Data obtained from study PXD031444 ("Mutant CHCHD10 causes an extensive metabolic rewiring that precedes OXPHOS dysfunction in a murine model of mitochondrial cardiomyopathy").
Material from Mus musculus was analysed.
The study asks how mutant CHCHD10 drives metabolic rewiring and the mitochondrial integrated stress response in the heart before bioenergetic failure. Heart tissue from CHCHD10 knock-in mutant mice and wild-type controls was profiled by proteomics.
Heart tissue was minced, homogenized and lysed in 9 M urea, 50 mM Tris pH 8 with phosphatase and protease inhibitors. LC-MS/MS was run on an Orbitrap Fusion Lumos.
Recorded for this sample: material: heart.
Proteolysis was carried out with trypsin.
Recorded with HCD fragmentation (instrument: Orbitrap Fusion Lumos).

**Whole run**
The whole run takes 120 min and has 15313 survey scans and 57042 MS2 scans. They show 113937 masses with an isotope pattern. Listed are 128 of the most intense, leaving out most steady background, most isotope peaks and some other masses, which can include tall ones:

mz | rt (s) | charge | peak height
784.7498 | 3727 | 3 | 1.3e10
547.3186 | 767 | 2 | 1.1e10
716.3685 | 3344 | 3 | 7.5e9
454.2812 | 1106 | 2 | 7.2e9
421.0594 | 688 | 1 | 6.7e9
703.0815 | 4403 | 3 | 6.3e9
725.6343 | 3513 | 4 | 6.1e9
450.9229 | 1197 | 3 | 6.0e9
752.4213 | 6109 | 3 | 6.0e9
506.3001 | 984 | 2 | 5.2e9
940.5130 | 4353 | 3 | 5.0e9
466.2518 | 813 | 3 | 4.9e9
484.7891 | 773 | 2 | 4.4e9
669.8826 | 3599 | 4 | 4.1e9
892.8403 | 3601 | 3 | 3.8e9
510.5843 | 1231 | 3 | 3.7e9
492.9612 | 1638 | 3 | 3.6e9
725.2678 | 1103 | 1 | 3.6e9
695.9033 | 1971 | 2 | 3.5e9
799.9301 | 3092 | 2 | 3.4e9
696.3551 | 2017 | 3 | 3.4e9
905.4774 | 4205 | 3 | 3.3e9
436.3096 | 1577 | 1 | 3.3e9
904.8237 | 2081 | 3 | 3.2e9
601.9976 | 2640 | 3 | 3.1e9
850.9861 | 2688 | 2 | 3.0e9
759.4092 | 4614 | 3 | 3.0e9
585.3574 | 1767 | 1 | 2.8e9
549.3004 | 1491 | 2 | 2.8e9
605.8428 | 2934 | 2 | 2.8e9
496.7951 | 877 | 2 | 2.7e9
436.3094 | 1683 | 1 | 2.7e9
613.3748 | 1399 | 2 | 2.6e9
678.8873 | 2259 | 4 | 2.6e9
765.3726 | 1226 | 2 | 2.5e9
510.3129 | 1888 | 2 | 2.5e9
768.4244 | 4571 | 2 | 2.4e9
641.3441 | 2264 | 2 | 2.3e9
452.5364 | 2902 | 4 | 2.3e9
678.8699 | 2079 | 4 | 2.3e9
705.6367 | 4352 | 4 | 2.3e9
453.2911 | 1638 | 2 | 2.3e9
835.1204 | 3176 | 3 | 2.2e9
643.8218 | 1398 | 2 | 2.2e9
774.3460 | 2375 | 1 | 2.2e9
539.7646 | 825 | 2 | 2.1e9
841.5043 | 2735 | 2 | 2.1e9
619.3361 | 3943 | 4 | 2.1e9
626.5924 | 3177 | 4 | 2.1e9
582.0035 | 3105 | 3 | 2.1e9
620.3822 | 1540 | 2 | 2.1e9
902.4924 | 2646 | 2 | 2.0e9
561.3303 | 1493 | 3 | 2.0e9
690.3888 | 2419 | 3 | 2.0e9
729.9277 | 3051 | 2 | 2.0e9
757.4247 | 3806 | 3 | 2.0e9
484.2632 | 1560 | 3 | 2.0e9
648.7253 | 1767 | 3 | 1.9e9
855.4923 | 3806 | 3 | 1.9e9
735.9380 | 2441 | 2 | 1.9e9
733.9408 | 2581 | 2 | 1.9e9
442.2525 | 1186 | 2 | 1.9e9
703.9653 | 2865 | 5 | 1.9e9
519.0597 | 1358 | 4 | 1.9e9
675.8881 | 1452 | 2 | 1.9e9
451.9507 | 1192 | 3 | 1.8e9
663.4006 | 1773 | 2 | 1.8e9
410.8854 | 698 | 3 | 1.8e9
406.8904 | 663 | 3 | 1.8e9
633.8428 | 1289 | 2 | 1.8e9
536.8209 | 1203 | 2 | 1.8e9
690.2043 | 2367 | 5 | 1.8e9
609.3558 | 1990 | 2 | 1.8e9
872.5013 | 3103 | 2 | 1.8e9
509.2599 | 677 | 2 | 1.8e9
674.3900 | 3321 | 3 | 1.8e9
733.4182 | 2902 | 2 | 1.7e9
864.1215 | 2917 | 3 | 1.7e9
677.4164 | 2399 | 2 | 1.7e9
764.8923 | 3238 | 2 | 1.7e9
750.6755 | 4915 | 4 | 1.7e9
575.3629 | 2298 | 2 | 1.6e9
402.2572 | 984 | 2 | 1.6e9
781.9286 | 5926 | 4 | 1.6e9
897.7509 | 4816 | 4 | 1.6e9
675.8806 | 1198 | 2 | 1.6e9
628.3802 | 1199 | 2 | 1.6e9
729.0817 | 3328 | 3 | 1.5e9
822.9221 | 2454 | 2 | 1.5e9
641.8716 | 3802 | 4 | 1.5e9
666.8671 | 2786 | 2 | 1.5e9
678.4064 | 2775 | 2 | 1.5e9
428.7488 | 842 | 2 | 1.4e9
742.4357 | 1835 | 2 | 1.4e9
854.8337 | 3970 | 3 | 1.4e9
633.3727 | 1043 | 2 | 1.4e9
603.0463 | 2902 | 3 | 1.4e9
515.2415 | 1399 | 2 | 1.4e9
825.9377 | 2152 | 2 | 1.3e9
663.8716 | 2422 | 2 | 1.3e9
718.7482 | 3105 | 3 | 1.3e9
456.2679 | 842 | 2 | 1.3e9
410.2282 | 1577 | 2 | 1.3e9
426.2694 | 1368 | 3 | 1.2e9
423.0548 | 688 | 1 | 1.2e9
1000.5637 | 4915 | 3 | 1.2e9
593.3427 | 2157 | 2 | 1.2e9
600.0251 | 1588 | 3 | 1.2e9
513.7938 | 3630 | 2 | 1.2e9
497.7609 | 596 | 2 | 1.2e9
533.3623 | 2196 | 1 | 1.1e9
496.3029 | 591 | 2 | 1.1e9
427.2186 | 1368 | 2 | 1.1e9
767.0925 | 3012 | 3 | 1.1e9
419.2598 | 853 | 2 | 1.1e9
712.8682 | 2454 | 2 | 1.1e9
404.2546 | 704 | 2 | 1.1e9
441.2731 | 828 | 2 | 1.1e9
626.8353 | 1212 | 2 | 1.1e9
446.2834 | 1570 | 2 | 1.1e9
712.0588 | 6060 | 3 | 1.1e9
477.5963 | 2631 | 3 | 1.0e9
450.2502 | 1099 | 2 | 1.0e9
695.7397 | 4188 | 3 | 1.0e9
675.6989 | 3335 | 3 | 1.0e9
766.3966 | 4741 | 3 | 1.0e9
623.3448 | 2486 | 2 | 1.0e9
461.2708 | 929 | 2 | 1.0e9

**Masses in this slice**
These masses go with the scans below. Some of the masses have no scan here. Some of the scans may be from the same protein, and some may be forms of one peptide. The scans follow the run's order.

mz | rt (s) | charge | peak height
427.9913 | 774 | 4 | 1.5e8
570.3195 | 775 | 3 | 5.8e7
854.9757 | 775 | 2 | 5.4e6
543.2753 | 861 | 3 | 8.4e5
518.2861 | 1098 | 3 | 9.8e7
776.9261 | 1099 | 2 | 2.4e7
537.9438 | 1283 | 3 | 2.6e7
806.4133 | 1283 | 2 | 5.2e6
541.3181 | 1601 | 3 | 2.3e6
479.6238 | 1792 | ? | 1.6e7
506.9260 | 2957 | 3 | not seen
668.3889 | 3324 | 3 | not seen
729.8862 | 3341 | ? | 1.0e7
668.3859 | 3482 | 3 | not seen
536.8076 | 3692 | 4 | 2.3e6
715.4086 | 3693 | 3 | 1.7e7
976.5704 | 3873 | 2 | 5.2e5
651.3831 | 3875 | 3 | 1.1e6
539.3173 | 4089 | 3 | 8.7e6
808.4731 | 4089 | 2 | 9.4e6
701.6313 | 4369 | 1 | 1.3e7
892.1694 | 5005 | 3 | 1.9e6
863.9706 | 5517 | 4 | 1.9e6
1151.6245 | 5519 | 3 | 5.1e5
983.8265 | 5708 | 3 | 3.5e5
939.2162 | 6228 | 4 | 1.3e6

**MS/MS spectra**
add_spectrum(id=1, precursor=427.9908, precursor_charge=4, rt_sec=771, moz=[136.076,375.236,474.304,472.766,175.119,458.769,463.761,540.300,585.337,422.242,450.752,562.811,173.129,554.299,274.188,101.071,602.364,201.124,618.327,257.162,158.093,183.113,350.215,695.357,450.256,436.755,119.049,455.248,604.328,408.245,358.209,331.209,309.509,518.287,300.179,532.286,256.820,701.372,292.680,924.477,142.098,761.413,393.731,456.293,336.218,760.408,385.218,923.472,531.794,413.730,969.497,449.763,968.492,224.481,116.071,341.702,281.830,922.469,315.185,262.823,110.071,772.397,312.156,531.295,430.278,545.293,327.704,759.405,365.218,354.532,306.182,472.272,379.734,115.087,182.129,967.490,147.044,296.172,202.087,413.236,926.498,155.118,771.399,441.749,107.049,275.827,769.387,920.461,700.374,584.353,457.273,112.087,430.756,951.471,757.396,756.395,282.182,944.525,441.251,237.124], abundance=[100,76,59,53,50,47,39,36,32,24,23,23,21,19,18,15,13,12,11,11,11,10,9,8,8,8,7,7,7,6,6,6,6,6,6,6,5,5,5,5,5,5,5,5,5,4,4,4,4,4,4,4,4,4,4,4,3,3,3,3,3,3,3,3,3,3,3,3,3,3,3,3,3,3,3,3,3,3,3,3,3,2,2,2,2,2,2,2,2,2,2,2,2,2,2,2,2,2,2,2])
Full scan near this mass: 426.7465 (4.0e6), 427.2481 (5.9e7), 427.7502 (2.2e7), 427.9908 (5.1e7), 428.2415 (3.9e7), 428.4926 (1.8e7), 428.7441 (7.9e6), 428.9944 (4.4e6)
Labelled peaks: y1 +R = 175.119, y2 +V = 274.188, y3 +T = 375.236, y4 +V = 474.304, y5 +Q = 602.364, b3^2 +(tmtpro)-RTH = 350.215, b4^2 +S = 393.731, b4^3 = 262.823, b5^2 +G = 422.242, b5^3 = 281.830, b6 +T = 944.525, b6^2 = 472.766, b7^2 +Y = 554.299, b8^2 +Q = 618.327, y1-17 = 158.093, y2-17 = 257.162, y3-17 = 358.209, y4-18 = 456.293, y4-17 = 457.273, y5-18 = 584.353, y5-17 = 585.337, y5-18^2 = 292.680, b3-17^2 = 341.702, b4-17^2 = 385.218, b5-18^2 = 413.236, b5-17^2 = 413.730, b6-18^2 = 463.761, b7-18^2 = 545.293, b11-17^2 = 759.405, int. VT-28 = 173.129, int. VT-18 = 183.113, int. VT = 201.124, immonium Q = 101.071, immonium H = 110.071, immonium R-17 = 112.087, immonium Y = 136.076
Top candidate: (tmtpro)-RTHSGTYQVTVR
Confidence: 99%
From: Myosin-binding protein C, cardiac-type (Mybpc3, O70468)

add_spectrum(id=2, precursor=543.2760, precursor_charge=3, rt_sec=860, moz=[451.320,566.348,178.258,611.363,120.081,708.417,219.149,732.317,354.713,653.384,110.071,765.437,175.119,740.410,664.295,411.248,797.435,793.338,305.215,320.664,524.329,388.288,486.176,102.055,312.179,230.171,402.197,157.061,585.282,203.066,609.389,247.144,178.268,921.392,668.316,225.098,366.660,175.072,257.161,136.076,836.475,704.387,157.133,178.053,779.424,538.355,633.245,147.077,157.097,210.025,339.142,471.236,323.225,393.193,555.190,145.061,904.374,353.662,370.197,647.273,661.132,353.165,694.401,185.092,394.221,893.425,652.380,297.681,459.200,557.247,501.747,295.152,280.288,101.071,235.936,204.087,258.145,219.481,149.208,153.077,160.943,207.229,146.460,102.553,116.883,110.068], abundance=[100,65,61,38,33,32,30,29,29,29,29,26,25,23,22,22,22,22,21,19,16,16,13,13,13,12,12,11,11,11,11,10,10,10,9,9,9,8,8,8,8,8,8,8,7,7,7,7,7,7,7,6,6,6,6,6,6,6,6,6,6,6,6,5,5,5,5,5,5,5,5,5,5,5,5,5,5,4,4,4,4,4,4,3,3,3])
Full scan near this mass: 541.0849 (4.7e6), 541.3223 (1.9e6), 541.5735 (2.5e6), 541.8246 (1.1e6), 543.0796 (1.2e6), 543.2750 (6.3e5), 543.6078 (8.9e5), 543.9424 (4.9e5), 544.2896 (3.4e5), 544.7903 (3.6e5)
Labelled peaks: y1 +K(tmtpro) = 451.320, y2 +D = 566.348, y3 +S = 653.384, y4 +S = 740.410, y5 +G = 797.435, b2 +VF = 247.144, b4 +SH = 471.236, b5 +N = 585.282, b6 +M(ox) = 732.317, b6^2 = 366.660, y5-18 = 779.424, b6-64 = 668.316, a2 = 219.149, int. SHN = 339.142, int. SHNM(ox) = 486.176, immonium H = 110.071, immonium F = 120.081, tag ion = 305.215
Top candidate: VFSHNM(ox)VGSSDK(tmtpro)
Confidence: 99%
From: Myosin-binding protein C, cardiac-type (Mybpc3, O70468)

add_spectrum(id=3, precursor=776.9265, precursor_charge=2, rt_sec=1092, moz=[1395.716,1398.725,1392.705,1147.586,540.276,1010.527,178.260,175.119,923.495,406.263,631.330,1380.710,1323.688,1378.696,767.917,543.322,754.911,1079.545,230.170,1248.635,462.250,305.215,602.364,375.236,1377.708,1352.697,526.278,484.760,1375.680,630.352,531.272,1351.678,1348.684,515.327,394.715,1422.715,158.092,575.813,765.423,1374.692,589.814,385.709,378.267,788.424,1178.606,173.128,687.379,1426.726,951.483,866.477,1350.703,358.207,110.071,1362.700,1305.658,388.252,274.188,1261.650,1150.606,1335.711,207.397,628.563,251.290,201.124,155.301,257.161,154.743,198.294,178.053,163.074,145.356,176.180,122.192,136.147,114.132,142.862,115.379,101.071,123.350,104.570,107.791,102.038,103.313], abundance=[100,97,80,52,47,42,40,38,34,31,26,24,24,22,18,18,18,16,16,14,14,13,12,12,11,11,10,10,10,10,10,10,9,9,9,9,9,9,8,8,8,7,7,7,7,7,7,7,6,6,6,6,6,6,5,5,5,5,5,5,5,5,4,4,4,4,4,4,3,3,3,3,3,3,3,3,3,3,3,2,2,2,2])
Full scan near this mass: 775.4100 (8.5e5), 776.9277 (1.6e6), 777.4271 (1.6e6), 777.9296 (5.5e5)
Compared with scan 1, the neutral mass is about 156.10 Da lighter. Recurring here: scan 1's y1, y2, y3 and y5. Shifted by that mass, divided by the ion's charge: scan 1's b6 to 788.424 (b5 here), b6^2 to 394.715 (b5^2 here), b8^2 to 540.276 (b7^2 here).
Labelled peaks: y1 +R = 175.119, y2 +V = 274.188, y3 +T = 375.236, y5 +QV = 602.364, y6 +Y = 765.423, y7 +T = 866.477, y8 +G = 923.495, y8^2 = 462.250, y9 +S = 1010.527, y10 +H = 1147.586, b1 +(tmtpro)-T = 406.263, b2 +H = 543.322, b3 +S = 630.352, b4 +G = 687.379, b5 +T = 788.424, b5^2 = 394.715, b6 +Y = 951.483, b7 +Q = 1079.545, b7^2 = 540.276, b8 +V = 1178.606, b8^2 = 589.814, y1-17 = 158.092, y2-17 = 257.161, y3-17 = 358.207, b5-18^2 = 385.709, b7-18^2 = 531.272, b9-18 = 1261.650, b9-18^2 = 631.330, a1 = 378.267, a2 = 515.327, prec-18^2 = 767.917, int. VT-28 = 173.128, int. VT = 201.124, immonium Q = 101.071, immonium H = 110.071, tag ion = 305.215
Top candidate: (tmtpro)-THSGTYQVTVR
Confidence: 99%
From: Myosin-binding protein C, cardiac-type (Mybpc3, O70468)

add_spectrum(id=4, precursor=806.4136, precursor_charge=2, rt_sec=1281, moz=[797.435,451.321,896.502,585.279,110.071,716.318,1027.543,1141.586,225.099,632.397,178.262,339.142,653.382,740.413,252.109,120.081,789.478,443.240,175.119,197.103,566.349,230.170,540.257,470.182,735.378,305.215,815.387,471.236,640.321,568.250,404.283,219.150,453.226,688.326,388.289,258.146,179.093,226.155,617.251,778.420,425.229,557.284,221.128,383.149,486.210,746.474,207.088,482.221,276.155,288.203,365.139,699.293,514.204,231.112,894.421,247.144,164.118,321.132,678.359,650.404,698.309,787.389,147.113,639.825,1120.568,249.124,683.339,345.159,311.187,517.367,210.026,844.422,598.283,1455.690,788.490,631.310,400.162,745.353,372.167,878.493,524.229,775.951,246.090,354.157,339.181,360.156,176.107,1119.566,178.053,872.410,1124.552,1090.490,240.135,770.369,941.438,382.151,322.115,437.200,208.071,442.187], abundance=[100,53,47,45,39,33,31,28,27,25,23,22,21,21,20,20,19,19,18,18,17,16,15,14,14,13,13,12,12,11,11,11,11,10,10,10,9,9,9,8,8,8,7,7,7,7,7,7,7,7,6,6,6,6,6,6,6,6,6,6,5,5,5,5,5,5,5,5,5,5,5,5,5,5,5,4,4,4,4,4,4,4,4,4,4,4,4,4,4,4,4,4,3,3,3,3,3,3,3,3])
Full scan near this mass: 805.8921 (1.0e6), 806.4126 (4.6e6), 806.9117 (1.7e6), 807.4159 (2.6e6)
Compared with scan 2, the neutral mass is about 15.99 Da lighter. Recurring here: scan 2's b2, b4, b5, y1, y2, y3, y4 and y5. Moved by the same mass: that scan's b6 to 716.318.
Labelled peaks: y1 +K(tmtpro) = 451.321, y2 +D = 566.349, y3 +S = 653.382, y4 +S = 740.413, y5 +G = 797.435, y6 +V = 896.502, y7 +M = 1027.543, y8 +N = 1141.586, y9^2 +H = 639.825, y10^2 +S = 683.339, b2 +VF = 247.144, b4 +SH = 471.236, b5 +N = 585.279, b6 +M = 716.318, b7 +V = 815.387, b8 +G = 872.410, y6-18 = 878.493, y8-17 = 1124.552, y9-17^2 = 631.310, b4-18 = 453.226, b5-17 = 568.250, b6-18 = 698.309, b6-17 = 699.293, b9-18 = 941.438, a2 = 219.150, a4 = 443.240, a5 = 557.284, a6 = 688.326, a7 = 787.389, int. SH-28 = 197.103, int. SH-18 = 207.088, int. SH = 225.099, int. NM = 246.090, int. HN = 252.109, int. SHN-18 = 321.132, int. SHN = 339.142, int. NMV = 345.159, int. FSH-18 = 354.157, int. FSH = 372.167, int. HNM = 383.149, int. SHNM = 470.182, int. HNMV = 482.221, int. FSHN = 486.210, immonium H = 110.071, immonium F = 120.081, tag ion = 305.215
Top candidate: VFSHNMVGSSDK(tmtpro)
Confidence: 99%
From: Myosin-binding protein C, cardiac-type (Mybpc3, O70468)

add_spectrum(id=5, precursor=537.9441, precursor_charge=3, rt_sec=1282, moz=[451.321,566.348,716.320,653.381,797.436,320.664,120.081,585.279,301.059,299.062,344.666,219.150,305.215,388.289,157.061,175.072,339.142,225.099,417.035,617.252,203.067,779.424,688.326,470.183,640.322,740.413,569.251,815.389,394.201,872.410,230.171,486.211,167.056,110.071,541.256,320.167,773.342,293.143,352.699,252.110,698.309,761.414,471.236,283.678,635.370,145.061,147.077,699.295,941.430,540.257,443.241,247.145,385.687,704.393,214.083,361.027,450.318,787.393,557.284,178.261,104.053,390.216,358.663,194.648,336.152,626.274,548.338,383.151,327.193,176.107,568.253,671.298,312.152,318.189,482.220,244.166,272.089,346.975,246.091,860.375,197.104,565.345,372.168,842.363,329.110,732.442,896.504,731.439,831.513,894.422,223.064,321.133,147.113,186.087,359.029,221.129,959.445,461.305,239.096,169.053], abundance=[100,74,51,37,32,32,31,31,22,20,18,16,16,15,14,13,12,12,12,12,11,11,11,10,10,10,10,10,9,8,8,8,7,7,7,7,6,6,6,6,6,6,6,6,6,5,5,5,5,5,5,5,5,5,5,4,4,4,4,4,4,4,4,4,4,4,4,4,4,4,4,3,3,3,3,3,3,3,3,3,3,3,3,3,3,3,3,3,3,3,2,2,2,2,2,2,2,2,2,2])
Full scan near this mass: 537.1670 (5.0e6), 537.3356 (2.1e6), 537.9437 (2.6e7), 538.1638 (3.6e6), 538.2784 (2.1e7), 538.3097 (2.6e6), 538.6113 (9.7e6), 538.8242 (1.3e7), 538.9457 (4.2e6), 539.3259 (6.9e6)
The same neutral mass as scan 4, at another charge and at about the same time. Recurring here: that scan's b7, b8, y1, y2, y3, y4, y5 and y6.
Labelled peaks: y1 +K(tmtpro) = 451.321, y2 +D = 566.348, y2^2 = 283.678, y3 +S = 653.381, y3^2 = 327.193, y4 +S = 740.413, y5 +G = 797.436, y6 +V = 896.504, b2 +VF = 247.145, b4 +SH = 471.236, b5 +N = 585.279, b5^2 = 293.143, b6 +M = 716.320, b6^2 = 358.663, b7 +V = 815.389, b8 +G = 872.410, b9 +S = 959.445, y2-18 = 548.338, y3-18 = 635.370, y3-18^2 = 318.189, y5-18 = 779.424, y5-18^2 = 390.216, b5-17 = 568.253, b6-18 = 698.309, b6-17 = 699.295, b9-18 = 941.430, a2 = 219.150, a4 = 443.241, a5 = 557.284, a6 = 688.326, a7 = 787.393, int. GS = 145.061, int. SS-28 = 147.077, int. SS-18 = 157.061, int. SS = 175.072, int. SH-28 = 197.104, int. SD = 203.067, int. SH = 225.099, int. NM = 246.091, int. HN = 252.110, int. SHN-18 = 321.133, int. SHN = 339.142, int. FSH = 372.168, int. HNM = 383.151, int. SHNM = 470.183, int. HNMV = 482.220, int. FSHN = 486.211, immonium M = 104.053, immonium H = 110.071, immonium F = 120.081, tag ion = 305.215
Top candidate: VFSHNMVGSSDK(tmtpro)
Confidence: 99%
From: Myosin-binding protein C, cardiac-type (Mybpc3, O70468)

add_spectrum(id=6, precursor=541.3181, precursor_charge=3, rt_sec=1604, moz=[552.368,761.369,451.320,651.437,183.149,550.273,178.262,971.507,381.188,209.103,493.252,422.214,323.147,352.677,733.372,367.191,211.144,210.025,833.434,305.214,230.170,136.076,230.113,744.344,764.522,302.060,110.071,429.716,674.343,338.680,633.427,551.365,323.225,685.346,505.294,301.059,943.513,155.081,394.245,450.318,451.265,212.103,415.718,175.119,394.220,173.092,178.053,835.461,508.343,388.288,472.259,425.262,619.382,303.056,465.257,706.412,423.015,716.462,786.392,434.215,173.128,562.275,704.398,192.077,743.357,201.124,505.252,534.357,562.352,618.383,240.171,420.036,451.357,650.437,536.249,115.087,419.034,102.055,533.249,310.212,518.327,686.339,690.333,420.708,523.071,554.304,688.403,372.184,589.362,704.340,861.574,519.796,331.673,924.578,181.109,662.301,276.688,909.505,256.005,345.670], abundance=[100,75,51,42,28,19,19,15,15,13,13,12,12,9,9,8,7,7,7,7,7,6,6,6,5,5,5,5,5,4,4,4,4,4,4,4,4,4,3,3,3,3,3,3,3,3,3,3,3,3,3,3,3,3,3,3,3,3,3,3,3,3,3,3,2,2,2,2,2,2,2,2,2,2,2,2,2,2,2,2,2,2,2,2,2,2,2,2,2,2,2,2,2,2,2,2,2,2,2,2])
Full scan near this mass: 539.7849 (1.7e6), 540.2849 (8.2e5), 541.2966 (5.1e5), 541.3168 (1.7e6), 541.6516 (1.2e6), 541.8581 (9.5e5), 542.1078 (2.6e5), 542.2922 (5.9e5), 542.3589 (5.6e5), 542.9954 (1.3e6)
Labelled peaks: y1 +K(tmtpro) = 451.320, y2 +T = 552.368, y2^2 = 276.688, y3 +V = 651.437, y4 +I = 764.522, y5 +P = 861.574, b2 +AH = 209.103, b3 +N = 323.147, b4 +V = 422.214, b5 +A = 493.252, b6 +G = 550.273, b8^2 +PG = 352.677, b9 +G = 761.369, b9^2 = 381.188, b10^2 +P = 429.716, b11 +I = 971.507, y2-18 = 534.357, y3-18 = 633.427, b6-17 = 533.249, b8-18 = 686.339, b9-18 = 743.357, b9-17 = 744.344, b9-18^2 = 372.184, b10-18^2 = 420.708, a2 = 181.109, a4 = 394.220, a5 = 465.257, a9 = 733.372, a11 = 943.513, int. GP = 155.081, int. VT-28 = 173.128, int. PI-28 = 183.149, int. VT = 201.124, int. PI = 211.144, int. GPG = 212.103, int. PIV = 310.212, immonium H = 110.071, tag ion = 305.214
Top candidate: AHNVAGPGGPIVTK(tmtpro)
Confidence: 99%
From: Myosin-binding protein C, cardiac-type (Mybpc3, O70468)

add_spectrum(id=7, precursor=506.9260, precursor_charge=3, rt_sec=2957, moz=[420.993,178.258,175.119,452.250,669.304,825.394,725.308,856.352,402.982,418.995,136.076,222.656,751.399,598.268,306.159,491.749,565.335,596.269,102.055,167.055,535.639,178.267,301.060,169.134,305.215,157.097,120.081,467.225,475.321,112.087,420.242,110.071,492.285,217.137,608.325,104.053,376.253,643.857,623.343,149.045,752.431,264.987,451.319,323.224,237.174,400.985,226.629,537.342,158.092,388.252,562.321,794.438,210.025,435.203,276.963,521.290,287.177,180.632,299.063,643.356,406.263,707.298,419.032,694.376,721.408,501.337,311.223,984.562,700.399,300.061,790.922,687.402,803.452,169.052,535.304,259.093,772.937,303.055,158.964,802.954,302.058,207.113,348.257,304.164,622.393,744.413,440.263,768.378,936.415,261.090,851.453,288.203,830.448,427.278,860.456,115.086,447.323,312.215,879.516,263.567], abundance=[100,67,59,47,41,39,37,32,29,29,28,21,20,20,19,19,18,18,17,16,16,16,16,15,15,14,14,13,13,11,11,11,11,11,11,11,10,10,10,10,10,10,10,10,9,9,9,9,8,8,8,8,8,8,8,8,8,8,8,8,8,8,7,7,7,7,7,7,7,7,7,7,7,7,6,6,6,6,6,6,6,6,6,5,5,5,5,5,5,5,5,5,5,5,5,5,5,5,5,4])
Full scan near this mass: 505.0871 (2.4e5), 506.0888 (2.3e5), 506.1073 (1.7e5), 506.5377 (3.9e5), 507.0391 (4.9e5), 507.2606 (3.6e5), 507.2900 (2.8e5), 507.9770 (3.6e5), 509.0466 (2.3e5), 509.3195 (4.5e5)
Labelled peaks: y1 +R = 175.119, y2 +M = 306.159, y3 +E = 435.203, y4 +Y = 598.268, y5 +A = 669.304, y6 +V = 768.378, y7 +G = 825.394, b1 +(tmtpro)-M(ox) = 452.250, b2 +I = 565.335, b3 +E = 694.376, b4 +G = 751.399, y1-17 = 158.092, b2-64 = 501.337, b4-64 = 687.402, a2 = 537.342, immonium E = 102.055, immonium M = 104.053, immonium R-17 = 112.087, immonium Y = 136.076, tag ion = 305.215
Top candidate: (tmtpro)-M(ox)IEGVAYEMR
Confidence: 99%
From: Myosin-binding protein C, cardiac-type (Mybpc3, O70468)

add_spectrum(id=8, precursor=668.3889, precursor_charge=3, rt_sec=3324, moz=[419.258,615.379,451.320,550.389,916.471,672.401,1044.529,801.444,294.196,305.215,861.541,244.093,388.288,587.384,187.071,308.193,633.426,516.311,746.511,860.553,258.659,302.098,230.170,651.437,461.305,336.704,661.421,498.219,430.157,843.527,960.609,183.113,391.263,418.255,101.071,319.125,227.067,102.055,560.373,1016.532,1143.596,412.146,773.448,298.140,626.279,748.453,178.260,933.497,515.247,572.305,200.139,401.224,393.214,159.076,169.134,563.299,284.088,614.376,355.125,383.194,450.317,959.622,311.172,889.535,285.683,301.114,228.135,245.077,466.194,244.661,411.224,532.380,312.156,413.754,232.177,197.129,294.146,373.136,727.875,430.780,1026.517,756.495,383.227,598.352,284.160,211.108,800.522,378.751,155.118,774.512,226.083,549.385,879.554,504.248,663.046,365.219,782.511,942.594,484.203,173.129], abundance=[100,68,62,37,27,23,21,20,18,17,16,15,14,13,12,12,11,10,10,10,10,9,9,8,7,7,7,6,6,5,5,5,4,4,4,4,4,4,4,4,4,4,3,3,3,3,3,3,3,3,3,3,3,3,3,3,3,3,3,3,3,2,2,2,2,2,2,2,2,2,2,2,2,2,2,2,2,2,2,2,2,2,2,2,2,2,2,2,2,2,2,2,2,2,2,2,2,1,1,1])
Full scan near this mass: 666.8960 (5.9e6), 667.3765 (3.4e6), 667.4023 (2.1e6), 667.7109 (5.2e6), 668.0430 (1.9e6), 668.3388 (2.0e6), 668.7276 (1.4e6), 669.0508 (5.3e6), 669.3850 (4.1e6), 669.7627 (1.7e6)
Labelled peaks: y1 +K(tmtpro) = 451.320, y2 +V = 550.389, y3 +T(-h2o) = 633.426, y4 +L = 746.511, y5 +N = 860.553, y5^2 = 430.780, y6 +V = 959.622, b1 +(tmtpro)-N = 419.258, b2 +P = 516.311, b3 +V = 615.379, b4 +G = 672.401, b5 +E = 801.444, b6 +D = 916.471, b7 +Q = 1044.529, b8 +V = 1143.596, y2-18 = 532.380, y5-17 = 843.527, y6-17 = 942.594, b3-17 = 598.352, b7-18 = 1026.517, a1 = 391.263, a3 = 587.384, a5 = 773.448, a7 = 1016.532, int. T(-h2o)V-28 = 155.118, int. GE-28 = 159.076, int. PV-28 = 169.134, int. T(-h2o)V = 183.113, int. GE = 187.071, int. PV = 197.129, int. QV-28 = 200.139, int. ED-18 = 227.067, int. QV = 228.135, int. DQ = 244.093, int. ED = 245.077, int. GED-18 = 284.088, int. GED = 302.098, int. NLT(-h2o) = 311.172, int. EDQ-18 = 355.125, int. EDQ = 373.136, int. PVGE = 383.194, int. GEDQ = 430.157, int. PVGED = 498.219, int. PVGEDQ = 626.279, immonium Q = 101.071, immonium E = 102.055, tag ion = 305.215
Top candidate: (tmtpro)-NPVGEDQVNLT(-h2o)VK(tmtpro)
Confidence: 75%
From: Myosin-binding protein C, cardiac-type (Mybpc3, O70468), if the peptide is right

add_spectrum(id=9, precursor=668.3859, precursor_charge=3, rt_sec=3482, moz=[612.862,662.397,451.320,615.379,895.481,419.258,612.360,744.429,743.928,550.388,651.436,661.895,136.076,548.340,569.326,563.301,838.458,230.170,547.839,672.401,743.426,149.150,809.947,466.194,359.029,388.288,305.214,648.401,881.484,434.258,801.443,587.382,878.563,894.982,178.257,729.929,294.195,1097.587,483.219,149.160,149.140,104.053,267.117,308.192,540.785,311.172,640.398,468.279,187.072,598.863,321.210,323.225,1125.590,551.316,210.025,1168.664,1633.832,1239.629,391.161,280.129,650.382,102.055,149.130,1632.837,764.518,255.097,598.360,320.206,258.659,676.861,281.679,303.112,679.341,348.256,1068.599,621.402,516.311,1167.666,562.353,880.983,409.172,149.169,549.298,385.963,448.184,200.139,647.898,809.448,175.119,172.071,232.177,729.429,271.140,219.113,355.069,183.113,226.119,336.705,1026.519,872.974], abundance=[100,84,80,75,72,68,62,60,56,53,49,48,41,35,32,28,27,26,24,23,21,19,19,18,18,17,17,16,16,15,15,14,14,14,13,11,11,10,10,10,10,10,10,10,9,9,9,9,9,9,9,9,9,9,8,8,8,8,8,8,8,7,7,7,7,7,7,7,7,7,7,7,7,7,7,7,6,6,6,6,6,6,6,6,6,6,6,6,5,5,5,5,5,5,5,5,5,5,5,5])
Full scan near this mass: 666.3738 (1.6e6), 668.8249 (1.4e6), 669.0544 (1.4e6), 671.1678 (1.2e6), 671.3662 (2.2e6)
Labelled peaks: y1 +K(tmtpro) = 451.320, y2 +V = 550.388, y3 +T = 651.436, y4 +L = 764.518, y5 +N = 878.563, y11^2 = 744.429, b1 +(tmtpro)-N = 419.258, b2 +P = 516.311, b3 +V = 615.379, b4 +G = 672.401, b5 +E = 801.443, b7 +D(-h2o)Q = 1026.519, b8 +V = 1125.590, b9 +N = 1239.629, a3 = 587.382, a8 = 1097.587, immonium E = 102.055, tag ion = 305.214
Top candidate: (tmtpro)-NPVGED(-h2o)QVNLTVK(tmtpro)
Confidence: 85%
From: Myosin-binding protein C, cardiac-type (Mybpc3, O70468)

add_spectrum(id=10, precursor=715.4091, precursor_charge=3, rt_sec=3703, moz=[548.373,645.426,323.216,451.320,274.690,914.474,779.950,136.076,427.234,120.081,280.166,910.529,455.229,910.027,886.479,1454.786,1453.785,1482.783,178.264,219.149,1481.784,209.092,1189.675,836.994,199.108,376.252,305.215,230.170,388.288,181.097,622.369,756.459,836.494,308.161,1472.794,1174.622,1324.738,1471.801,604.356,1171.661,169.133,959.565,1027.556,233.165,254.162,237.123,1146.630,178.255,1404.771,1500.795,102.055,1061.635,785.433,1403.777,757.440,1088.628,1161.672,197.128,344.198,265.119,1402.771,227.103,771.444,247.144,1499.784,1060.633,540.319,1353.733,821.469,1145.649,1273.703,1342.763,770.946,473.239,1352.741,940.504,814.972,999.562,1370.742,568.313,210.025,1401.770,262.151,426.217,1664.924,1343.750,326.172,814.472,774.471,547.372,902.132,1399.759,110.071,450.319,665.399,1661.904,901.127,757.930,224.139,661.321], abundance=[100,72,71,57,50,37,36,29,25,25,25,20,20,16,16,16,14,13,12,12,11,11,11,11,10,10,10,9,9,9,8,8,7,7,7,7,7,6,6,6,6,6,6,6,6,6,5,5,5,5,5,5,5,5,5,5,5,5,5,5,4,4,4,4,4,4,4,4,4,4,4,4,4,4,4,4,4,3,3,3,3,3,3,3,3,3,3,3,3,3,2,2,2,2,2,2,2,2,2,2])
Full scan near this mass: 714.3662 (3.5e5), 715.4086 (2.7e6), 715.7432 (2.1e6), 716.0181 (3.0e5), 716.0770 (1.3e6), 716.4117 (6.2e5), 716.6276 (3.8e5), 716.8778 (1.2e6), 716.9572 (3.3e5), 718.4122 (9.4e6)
Labelled peaks: y1 +K(tmtpro) = 451.320, y2 +P = 548.373, y2^2 = 274.690, y3 +P = 645.426, y3^2 = 323.216, y4 +E = 774.471, y11^2 = 779.950, y12^2 +I = 836.494, y13^2 +F = 910.027, y14^2 +V = 959.565, b2 +EP = 227.103, b3 +V = 326.172, b4 +F = 473.239, b12 = 1370.742, b13 +E = 1499.784, y4-18 = 756.459, y4-17 = 757.440, y11-18^2 = 770.946, y11-17^2 = 771.444, b2-18 = 209.092, b3-18 = 308.161, b4-18 = 455.229, b5-18 = 568.313, b7-18 = 821.469, b10-18 = 1088.628, b11-18 = 1189.675, b12-18 = 1352.741, b12-17 = 1353.733, b13-18 = 1481.784, a1 = 102.055, a2 = 199.108, a13 = 1471.801, int. PV-28 = 169.133, int. PV = 197.128, int. VF-28 = 219.149, int. TY-28 = 237.123, int. VF = 247.144, int. PR = 254.162, int. TY = 265.119, int. PVF = 344.198, int. PRPGIT = 622.369, int. PGITYE = 661.321, immonium F = 120.081, immonium Y = 136.076, tag ion = 305.215, y12^2 M+1 = 836.994, y13^2 M+1 = 910.529, a13 M+1 = 1472.794, b13-18 M+1 = 1482.783, b13 M+1 = 1500.795
Top candidate: EPVFIPRPGITYEPPK(tmtpro)
Confidence: 99%
From: Myosin-binding protein C, cardiac-type (Mybpc3, O70468)

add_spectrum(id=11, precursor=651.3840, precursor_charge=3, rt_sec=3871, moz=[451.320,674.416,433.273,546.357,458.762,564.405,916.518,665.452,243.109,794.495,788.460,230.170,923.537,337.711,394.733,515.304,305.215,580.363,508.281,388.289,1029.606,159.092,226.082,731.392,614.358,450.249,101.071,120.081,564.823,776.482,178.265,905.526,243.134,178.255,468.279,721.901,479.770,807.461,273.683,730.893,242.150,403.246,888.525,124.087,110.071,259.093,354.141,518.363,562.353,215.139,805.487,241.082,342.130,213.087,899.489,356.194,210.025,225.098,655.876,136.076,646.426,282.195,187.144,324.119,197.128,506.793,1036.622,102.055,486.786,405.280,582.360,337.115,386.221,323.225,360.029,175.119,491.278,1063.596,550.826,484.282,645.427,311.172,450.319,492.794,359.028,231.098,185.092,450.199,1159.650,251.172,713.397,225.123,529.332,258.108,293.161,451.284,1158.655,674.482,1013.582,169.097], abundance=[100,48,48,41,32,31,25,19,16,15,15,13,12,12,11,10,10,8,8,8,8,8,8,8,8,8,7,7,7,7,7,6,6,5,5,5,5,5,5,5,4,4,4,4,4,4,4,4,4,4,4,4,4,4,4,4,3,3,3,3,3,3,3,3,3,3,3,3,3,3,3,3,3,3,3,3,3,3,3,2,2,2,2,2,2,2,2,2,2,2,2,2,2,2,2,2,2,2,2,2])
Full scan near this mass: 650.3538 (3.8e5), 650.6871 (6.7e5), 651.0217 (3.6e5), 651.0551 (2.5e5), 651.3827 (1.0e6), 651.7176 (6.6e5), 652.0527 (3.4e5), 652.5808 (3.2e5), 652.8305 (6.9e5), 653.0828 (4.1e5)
Labelled peaks: y1 +K(tmtpro) = 451.320, y2 +L = 564.405, y3 +T = 665.452, y4 +E = 794.495, y5 +E = 923.537, y6 +L = 1036.622, b1 +(tmtpro)-Q = 433.273, b2 +I = 546.357, b3 +Q = 674.416, b4 +N = 788.460, b5 +Q = 916.518, b6 +L = 1029.606, b7 +E = 1158.655, y4-18 = 776.482, y5-18 = 905.526, b2-17 = 529.332, b5-17 = 899.489, a1 = 405.280, a2 = 518.363, a3 = 646.426, a5 = 888.525, int. TL-28 = 187.144, int. TL-18 = 197.128, int. ET-18 = 213.087, int. TL = 215.139, int. LE-18 = 225.123, int. ET = 231.098, int. EE-18 = 241.082, int. IQ = 242.150, int. QN = 243.109, int. LE = 243.134, int. EE = 259.093, int. IQN = 356.194, immonium Q = 101.071, immonium E = 102.055, tag ion = 305.215, b7 M+1 = 1159.650
Top candidate: (tmtpro)-QIQNQLEETLK(tmtpro)
Confidence: 99%
From: BAR/IMD domain-containing adapter protein 2 (Baiap2, Q8BKX1)

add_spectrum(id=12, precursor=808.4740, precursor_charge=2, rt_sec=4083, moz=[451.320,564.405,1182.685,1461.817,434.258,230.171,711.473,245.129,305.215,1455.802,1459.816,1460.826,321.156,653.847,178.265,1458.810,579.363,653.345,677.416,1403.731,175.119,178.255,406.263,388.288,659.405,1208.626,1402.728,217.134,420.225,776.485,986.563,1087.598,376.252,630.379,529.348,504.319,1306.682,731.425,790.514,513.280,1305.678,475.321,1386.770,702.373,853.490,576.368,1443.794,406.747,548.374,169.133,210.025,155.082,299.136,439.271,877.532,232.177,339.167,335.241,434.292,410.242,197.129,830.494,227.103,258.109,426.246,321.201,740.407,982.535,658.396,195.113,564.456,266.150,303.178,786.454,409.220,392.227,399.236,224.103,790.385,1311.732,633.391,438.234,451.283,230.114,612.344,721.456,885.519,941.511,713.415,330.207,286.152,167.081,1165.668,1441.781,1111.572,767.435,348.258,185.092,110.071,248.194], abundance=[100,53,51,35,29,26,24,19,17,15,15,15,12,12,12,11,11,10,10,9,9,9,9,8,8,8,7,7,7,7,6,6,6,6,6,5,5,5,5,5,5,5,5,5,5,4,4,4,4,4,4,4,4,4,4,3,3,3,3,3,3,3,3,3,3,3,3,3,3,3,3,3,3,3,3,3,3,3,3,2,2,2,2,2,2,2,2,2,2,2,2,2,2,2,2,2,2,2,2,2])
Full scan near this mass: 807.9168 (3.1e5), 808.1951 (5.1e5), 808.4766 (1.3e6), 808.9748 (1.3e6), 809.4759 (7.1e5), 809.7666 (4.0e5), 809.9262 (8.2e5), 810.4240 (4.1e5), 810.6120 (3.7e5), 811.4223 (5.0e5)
Labelled peaks: y1 +R = 175.119, y2 +Q = 303.178, y4 +IL = 529.348, y5 +E = 658.396, y6 +Q = 786.454, y7 +V = 885.519, y8 +T = 986.563, y10 +PV = 1182.685, b1 +(tmtpro)-E = 434.258, b3 +PV = 630.379, b4 +T = 731.425, b5 +V = 830.494, b7 +QE = 1087.598, y2-17 = 286.152, y3-17 = 399.236, y10-17 = 1165.668, b4-18 = 713.415, a1 = 406.263, tag ion = 305.215
Top candidate: (tmtpro)-EPVTVQEILQR
Confidence: 99%
From: Myosin-binding protein C, cardiac-type (Mybpc3, O70468)

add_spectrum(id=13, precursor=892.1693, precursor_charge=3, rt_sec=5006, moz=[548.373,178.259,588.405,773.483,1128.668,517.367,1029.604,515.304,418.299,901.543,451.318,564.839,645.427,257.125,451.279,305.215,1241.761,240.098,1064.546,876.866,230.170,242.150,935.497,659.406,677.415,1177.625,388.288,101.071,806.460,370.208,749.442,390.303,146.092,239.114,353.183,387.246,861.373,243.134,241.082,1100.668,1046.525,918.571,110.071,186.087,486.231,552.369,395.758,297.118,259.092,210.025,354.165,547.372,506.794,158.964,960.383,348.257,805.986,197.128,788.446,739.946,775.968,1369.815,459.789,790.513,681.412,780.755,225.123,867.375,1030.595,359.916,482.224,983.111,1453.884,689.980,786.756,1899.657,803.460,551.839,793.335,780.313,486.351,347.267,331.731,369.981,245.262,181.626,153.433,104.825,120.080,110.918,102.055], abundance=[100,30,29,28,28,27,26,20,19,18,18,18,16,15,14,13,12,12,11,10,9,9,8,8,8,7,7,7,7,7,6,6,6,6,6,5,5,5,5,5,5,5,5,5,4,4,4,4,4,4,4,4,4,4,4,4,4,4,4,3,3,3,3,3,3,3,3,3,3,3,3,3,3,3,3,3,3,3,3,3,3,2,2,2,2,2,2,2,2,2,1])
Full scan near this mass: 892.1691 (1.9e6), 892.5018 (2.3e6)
Labelled peaks: y1 +K(tmtpro) = 451.318, y2 +P = 548.373, y3 +E = 677.415, y4 +E = 806.460, y5 +E = 935.497, y6 +E = 1064.546, y7 +L = 1177.625, b1 +(tmtpro)-L = 418.299, b2 +V = 517.367, b3 +A = 588.405, b4 +G = 645.427, b5 +Q = 773.483, b6 +Q = 901.543, b7 +Q = 1029.604, b8 +V = 1128.668, b9 +L = 1241.761, b10 +Q = 1369.815, y3-18 = 659.406, y4-18 = 788.446, y6-18 = 1046.525, a1 = 390.303, a8 = 1100.668, int. GQ = 186.087, int. LE-18 = 225.123, int. EE-18 = 241.082, int. LQ = 242.150, int. LE = 243.134, int. QQ = 257.125, int. EE = 259.092, int. LQQ = 370.208, immonium Q = 101.071, immonium E = 102.055, tag ion = 305.215
Top candidate: (tmtpro)-LVAGQQQVLQQLEEEEPK(tmtpro)
Confidence: 99%
From: 1-phosphatidylinositol 4,5-bisphosphate phosphodiesterase beta-3 (Plcb3, P51432)

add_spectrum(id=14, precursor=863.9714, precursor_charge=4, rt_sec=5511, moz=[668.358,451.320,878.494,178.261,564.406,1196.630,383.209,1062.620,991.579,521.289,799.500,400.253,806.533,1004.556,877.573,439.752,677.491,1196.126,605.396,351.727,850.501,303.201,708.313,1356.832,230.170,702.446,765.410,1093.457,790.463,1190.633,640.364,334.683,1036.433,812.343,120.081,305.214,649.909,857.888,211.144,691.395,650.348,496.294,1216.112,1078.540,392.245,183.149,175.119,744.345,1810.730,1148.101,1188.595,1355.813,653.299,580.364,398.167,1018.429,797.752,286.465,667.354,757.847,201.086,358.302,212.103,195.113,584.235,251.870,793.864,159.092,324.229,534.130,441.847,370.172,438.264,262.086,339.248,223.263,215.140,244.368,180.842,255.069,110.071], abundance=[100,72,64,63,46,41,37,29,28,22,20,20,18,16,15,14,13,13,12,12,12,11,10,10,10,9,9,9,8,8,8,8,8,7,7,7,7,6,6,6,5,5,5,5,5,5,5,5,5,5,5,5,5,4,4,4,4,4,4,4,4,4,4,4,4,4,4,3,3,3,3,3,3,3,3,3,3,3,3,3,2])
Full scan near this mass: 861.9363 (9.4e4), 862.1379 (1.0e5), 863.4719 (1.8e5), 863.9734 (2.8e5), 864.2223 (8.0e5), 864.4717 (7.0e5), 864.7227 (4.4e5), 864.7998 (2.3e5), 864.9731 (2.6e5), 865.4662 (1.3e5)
Labelled peaks: y1 +K(tmtpro) = 451.320, y2 +L = 564.406, y3 +L = 677.491, y3^2 = 339.248, y4 +E = 806.533, y5 +A = 877.573, y9^2 = 649.909, y10 +G = 1355.813, y12^2 +SH = 790.463, y21^2 = 1196.126, y21^3 = 797.752, b1 +(tmtpro)-S = 392.245, b2 +E = 521.289, b3 +F = 668.358, b4 +P = 765.410, b5 +I = 878.494, b6 +L = 991.579, b7 +A = 1062.620, b3-18 = 650.348, a3 = 640.364, a5 = 850.501, int. PI-28 = 183.149, int. PP = 195.113, int. AE = 201.086, int. PI = 211.144, int. PGG = 212.103, int. PIL = 324.229, int. PGGGE = 398.167, immonium H = 110.071, immonium F = 120.081, tag ion = 305.214
Top candidate: (tmtpro)-SEFPILAPGGGEGEEVSHGPPQVAELLK(tmtpro)
Confidence: 99%
From: A-kinase anchor protein 1, mitochondrial (Akap1, O08715)

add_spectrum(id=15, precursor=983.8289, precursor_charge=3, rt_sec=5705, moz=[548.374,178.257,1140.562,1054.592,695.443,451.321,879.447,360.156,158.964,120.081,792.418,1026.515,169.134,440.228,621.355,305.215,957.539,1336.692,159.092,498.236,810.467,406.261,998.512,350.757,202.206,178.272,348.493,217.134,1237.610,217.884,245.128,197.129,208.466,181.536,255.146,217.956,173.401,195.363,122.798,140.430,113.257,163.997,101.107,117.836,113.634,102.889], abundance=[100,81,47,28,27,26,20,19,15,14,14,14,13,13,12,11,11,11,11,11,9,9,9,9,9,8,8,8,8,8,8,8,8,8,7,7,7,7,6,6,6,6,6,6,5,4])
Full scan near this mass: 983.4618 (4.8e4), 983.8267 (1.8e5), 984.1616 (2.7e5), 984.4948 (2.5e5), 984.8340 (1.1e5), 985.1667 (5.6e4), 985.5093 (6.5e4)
Labelled peaks: y1 +K(tmtpro) = 451.321, y2 +P = 548.374, y3 +F = 695.443, y4 +D = 810.467, y5 +F = 957.539, y6 +P = 1054.592, b1 +(tmtpro)-T = 406.261, b3 +SQ = 621.355, b5 +GN = 792.418, b6 +S = 879.447, b7 +F = 1026.515, b8 +N = 1140.562, b9 +P = 1237.610, b10 +V = 1336.692, int. PV-28 = 169.134, int. PV = 197.129, int. PF-28 = 217.134, int. PF = 245.128, int. PFD = 360.156, int. PVWD = 498.236, immonium F = 120.081, immonium W = 159.092, tag ion = 305.215
Top candidate: (tmtpro)-TSQGNSFNPVWDEEPFDFPK(tmtpro)
Confidence: 99%
From: 1-phosphatidylinositol 4,5-bisphosphate phosphodiesterase beta-3 (Plcb3, P51432)

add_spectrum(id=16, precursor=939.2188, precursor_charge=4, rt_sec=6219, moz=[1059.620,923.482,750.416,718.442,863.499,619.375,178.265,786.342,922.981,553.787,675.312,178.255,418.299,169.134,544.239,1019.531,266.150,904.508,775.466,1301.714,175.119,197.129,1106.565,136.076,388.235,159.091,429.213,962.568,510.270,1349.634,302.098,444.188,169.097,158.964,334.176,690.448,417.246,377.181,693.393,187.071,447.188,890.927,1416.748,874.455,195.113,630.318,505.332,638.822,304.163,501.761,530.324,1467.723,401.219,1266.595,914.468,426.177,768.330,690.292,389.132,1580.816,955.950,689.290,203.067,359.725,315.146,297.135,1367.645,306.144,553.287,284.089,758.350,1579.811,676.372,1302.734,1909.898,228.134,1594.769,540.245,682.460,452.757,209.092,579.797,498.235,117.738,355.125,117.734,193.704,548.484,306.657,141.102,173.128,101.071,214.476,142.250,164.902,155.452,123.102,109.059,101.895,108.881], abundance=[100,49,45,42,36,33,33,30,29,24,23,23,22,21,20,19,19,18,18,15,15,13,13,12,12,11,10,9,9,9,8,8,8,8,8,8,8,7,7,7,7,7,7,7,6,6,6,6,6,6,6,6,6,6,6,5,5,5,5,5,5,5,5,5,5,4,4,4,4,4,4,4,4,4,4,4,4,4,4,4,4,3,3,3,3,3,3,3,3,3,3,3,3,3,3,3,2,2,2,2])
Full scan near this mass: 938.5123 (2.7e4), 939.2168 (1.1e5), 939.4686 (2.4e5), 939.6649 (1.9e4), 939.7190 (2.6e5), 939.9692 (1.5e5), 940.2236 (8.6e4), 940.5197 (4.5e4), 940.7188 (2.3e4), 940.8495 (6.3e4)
Labelled peaks: y1 +R = 175.119, y2 +E = 304.163, y3 +L = 417.246, y5 +YI = 693.393, y6 +G = 750.416, y7 +L = 863.499, y8 +V = 962.568, y9 +P = 1059.620, y12 +GGQ = 1301.714, y13 +D = 1416.748, y14 +Y = 1579.811, y16^2 +PA = 874.455, y17^2 +P = 922.981, b1 +(tmtpro)-I = 418.299, b2 +S = 505.332, b3 +N = 619.375, b4 +V = 718.442, b5 +G = 775.466, b6 +E = 904.508, b7 +D = 1019.531, b8 +S = 1106.565, b9 +C(cam) = 1266.595, b10 +T = 1367.645, b12 +VQ = 1594.769, b14 +WE = 1909.898, y5-17 = 676.372, y17-17^2 = 914.468, b10-18 = 1349.634, a4 = 690.448, int. PA-28 = 141.102, int. PA = 169.097, int. PV-28 = 169.134, int. GE = 187.071, int. PP = 195.113, int. PV = 197.129, int. DS = 203.067, int. VQ = 228.134, int. PPA = 266.150, int. GED-18 = 284.089, int. GED = 302.098, int. QW = 315.146, int. LGY = 334.176, int. GEDS = 389.132, int. QWE-18 = 426.177, int. PPAY = 429.213, int. QWE = 444.188, int. PAYD = 447.188, int. PPAYD = 544.239, immonium Q = 101.071, immonium Y = 136.076, immonium W = 159.091, y17^2 M+1 = 923.482, y14 M+1 = 1580.816
Top candidate: (tmtpro)-ISNVGEDSC(cam)TVQWEPPAYDGGQPVLGYILER
Confidence: 99%
From: Myosin-binding protein C, cardiac-type (Mybpc3, O70468)

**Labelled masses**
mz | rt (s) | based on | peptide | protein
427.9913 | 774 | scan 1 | (tmtpro)-RTHSGTYQVTVR | Mybpc3
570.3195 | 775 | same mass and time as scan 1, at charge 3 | (tmtpro)-RTHSGTYQVTVR | Mybpc3
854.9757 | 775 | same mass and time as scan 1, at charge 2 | (tmtpro)-RTHSGTYQVTVR | Mybpc3
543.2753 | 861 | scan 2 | VFSHNM(ox)VGSSDK(tmtpro) | Mybpc3
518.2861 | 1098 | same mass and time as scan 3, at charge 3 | (tmtpro)-THSGTYQVTVR | Mybpc3
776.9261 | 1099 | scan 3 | (tmtpro)-THSGTYQVTVR | Mybpc3
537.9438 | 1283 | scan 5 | VFSHNMVGSSDK(tmtpro) | Mybpc3
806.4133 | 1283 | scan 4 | VFSHNMVGSSDK(tmtpro) | Mybpc3
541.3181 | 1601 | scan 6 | AHNVAGPGGPIVTK(tmtpro) | Mybpc3
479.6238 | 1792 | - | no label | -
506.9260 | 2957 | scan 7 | (tmtpro)-M(ox)IEGVAYEMR | Mybpc3
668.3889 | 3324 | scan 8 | (tmtpro)-NPVGEDQVNLT(-h2o)VK(tmtpro) (uncertain) | Mybpc3, if the peptide is right
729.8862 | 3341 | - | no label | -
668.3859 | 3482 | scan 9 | (tmtpro)-NPVGED(-h2o)QVNLTVK(tmtpro) | Mybpc3
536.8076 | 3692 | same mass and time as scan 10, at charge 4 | EPVFIPRPGITYEPPK(tmtpro) | Mybpc3
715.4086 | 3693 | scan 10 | EPVFIPRPGITYEPPK(tmtpro) | Mybpc3
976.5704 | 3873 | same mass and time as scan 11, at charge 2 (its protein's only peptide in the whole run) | (tmtpro)-QIQNQLEETLK(tmtpro) | Baiap2 (rests on one peptide)
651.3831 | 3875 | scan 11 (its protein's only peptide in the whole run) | (tmtpro)-QIQNQLEETLK(tmtpro) | Baiap2 (rests on one peptide)
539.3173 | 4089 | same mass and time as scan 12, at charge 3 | (tmtpro)-EPVTVQEILQR | Mybpc3
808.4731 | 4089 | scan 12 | (tmtpro)-EPVTVQEILQR | Mybpc3
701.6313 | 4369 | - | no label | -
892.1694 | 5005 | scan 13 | (tmtpro)-LVAGQQQVLQQLEEEEPK(tmtpro) | Plcb3
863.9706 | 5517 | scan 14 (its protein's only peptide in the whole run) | (tmtpro)-SEFPILAPGGGEGEEVSHGPPQVAELLK(tmtpro) | Akap1 (rests on one peptide)
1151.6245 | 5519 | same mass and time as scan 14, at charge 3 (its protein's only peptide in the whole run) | (tmtpro)-SEFPILAPGGGEGEEVSHGPPQVAELLK(tmtpro) | Akap1 (rests on one peptide)
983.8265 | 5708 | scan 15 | (tmtpro)-TSQGNSFNPVWDEEPFDFPK(tmtpro) | Plcb3
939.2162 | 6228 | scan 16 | (tmtpro)-ISNVGEDSC(cam)TVQWEPPAYDGGQPVLGYILER | Mybpc3

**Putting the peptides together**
- Scans 1, 2, 3, 4, 5, 6, 7, 9, 10, 12 and 16: 9 peptides of Myosin-binding protein C, cardiac-type (Mybpc3, O70468). These scans cover residues 751-763, 776-806, 832-841, 942-966, 1033-1044, 1135-1146 and 1152-1167 of its 1270 residues. Scan 8 may belong here too.
- Scans 13 and 15: 2 peptides of 1-phosphatidylinositol 4,5-bisphosphate phosphodiesterase beta-3 (Plcb3, P51432). These scans cover residues 767-786 and 1150-1167 of its 1234 residues.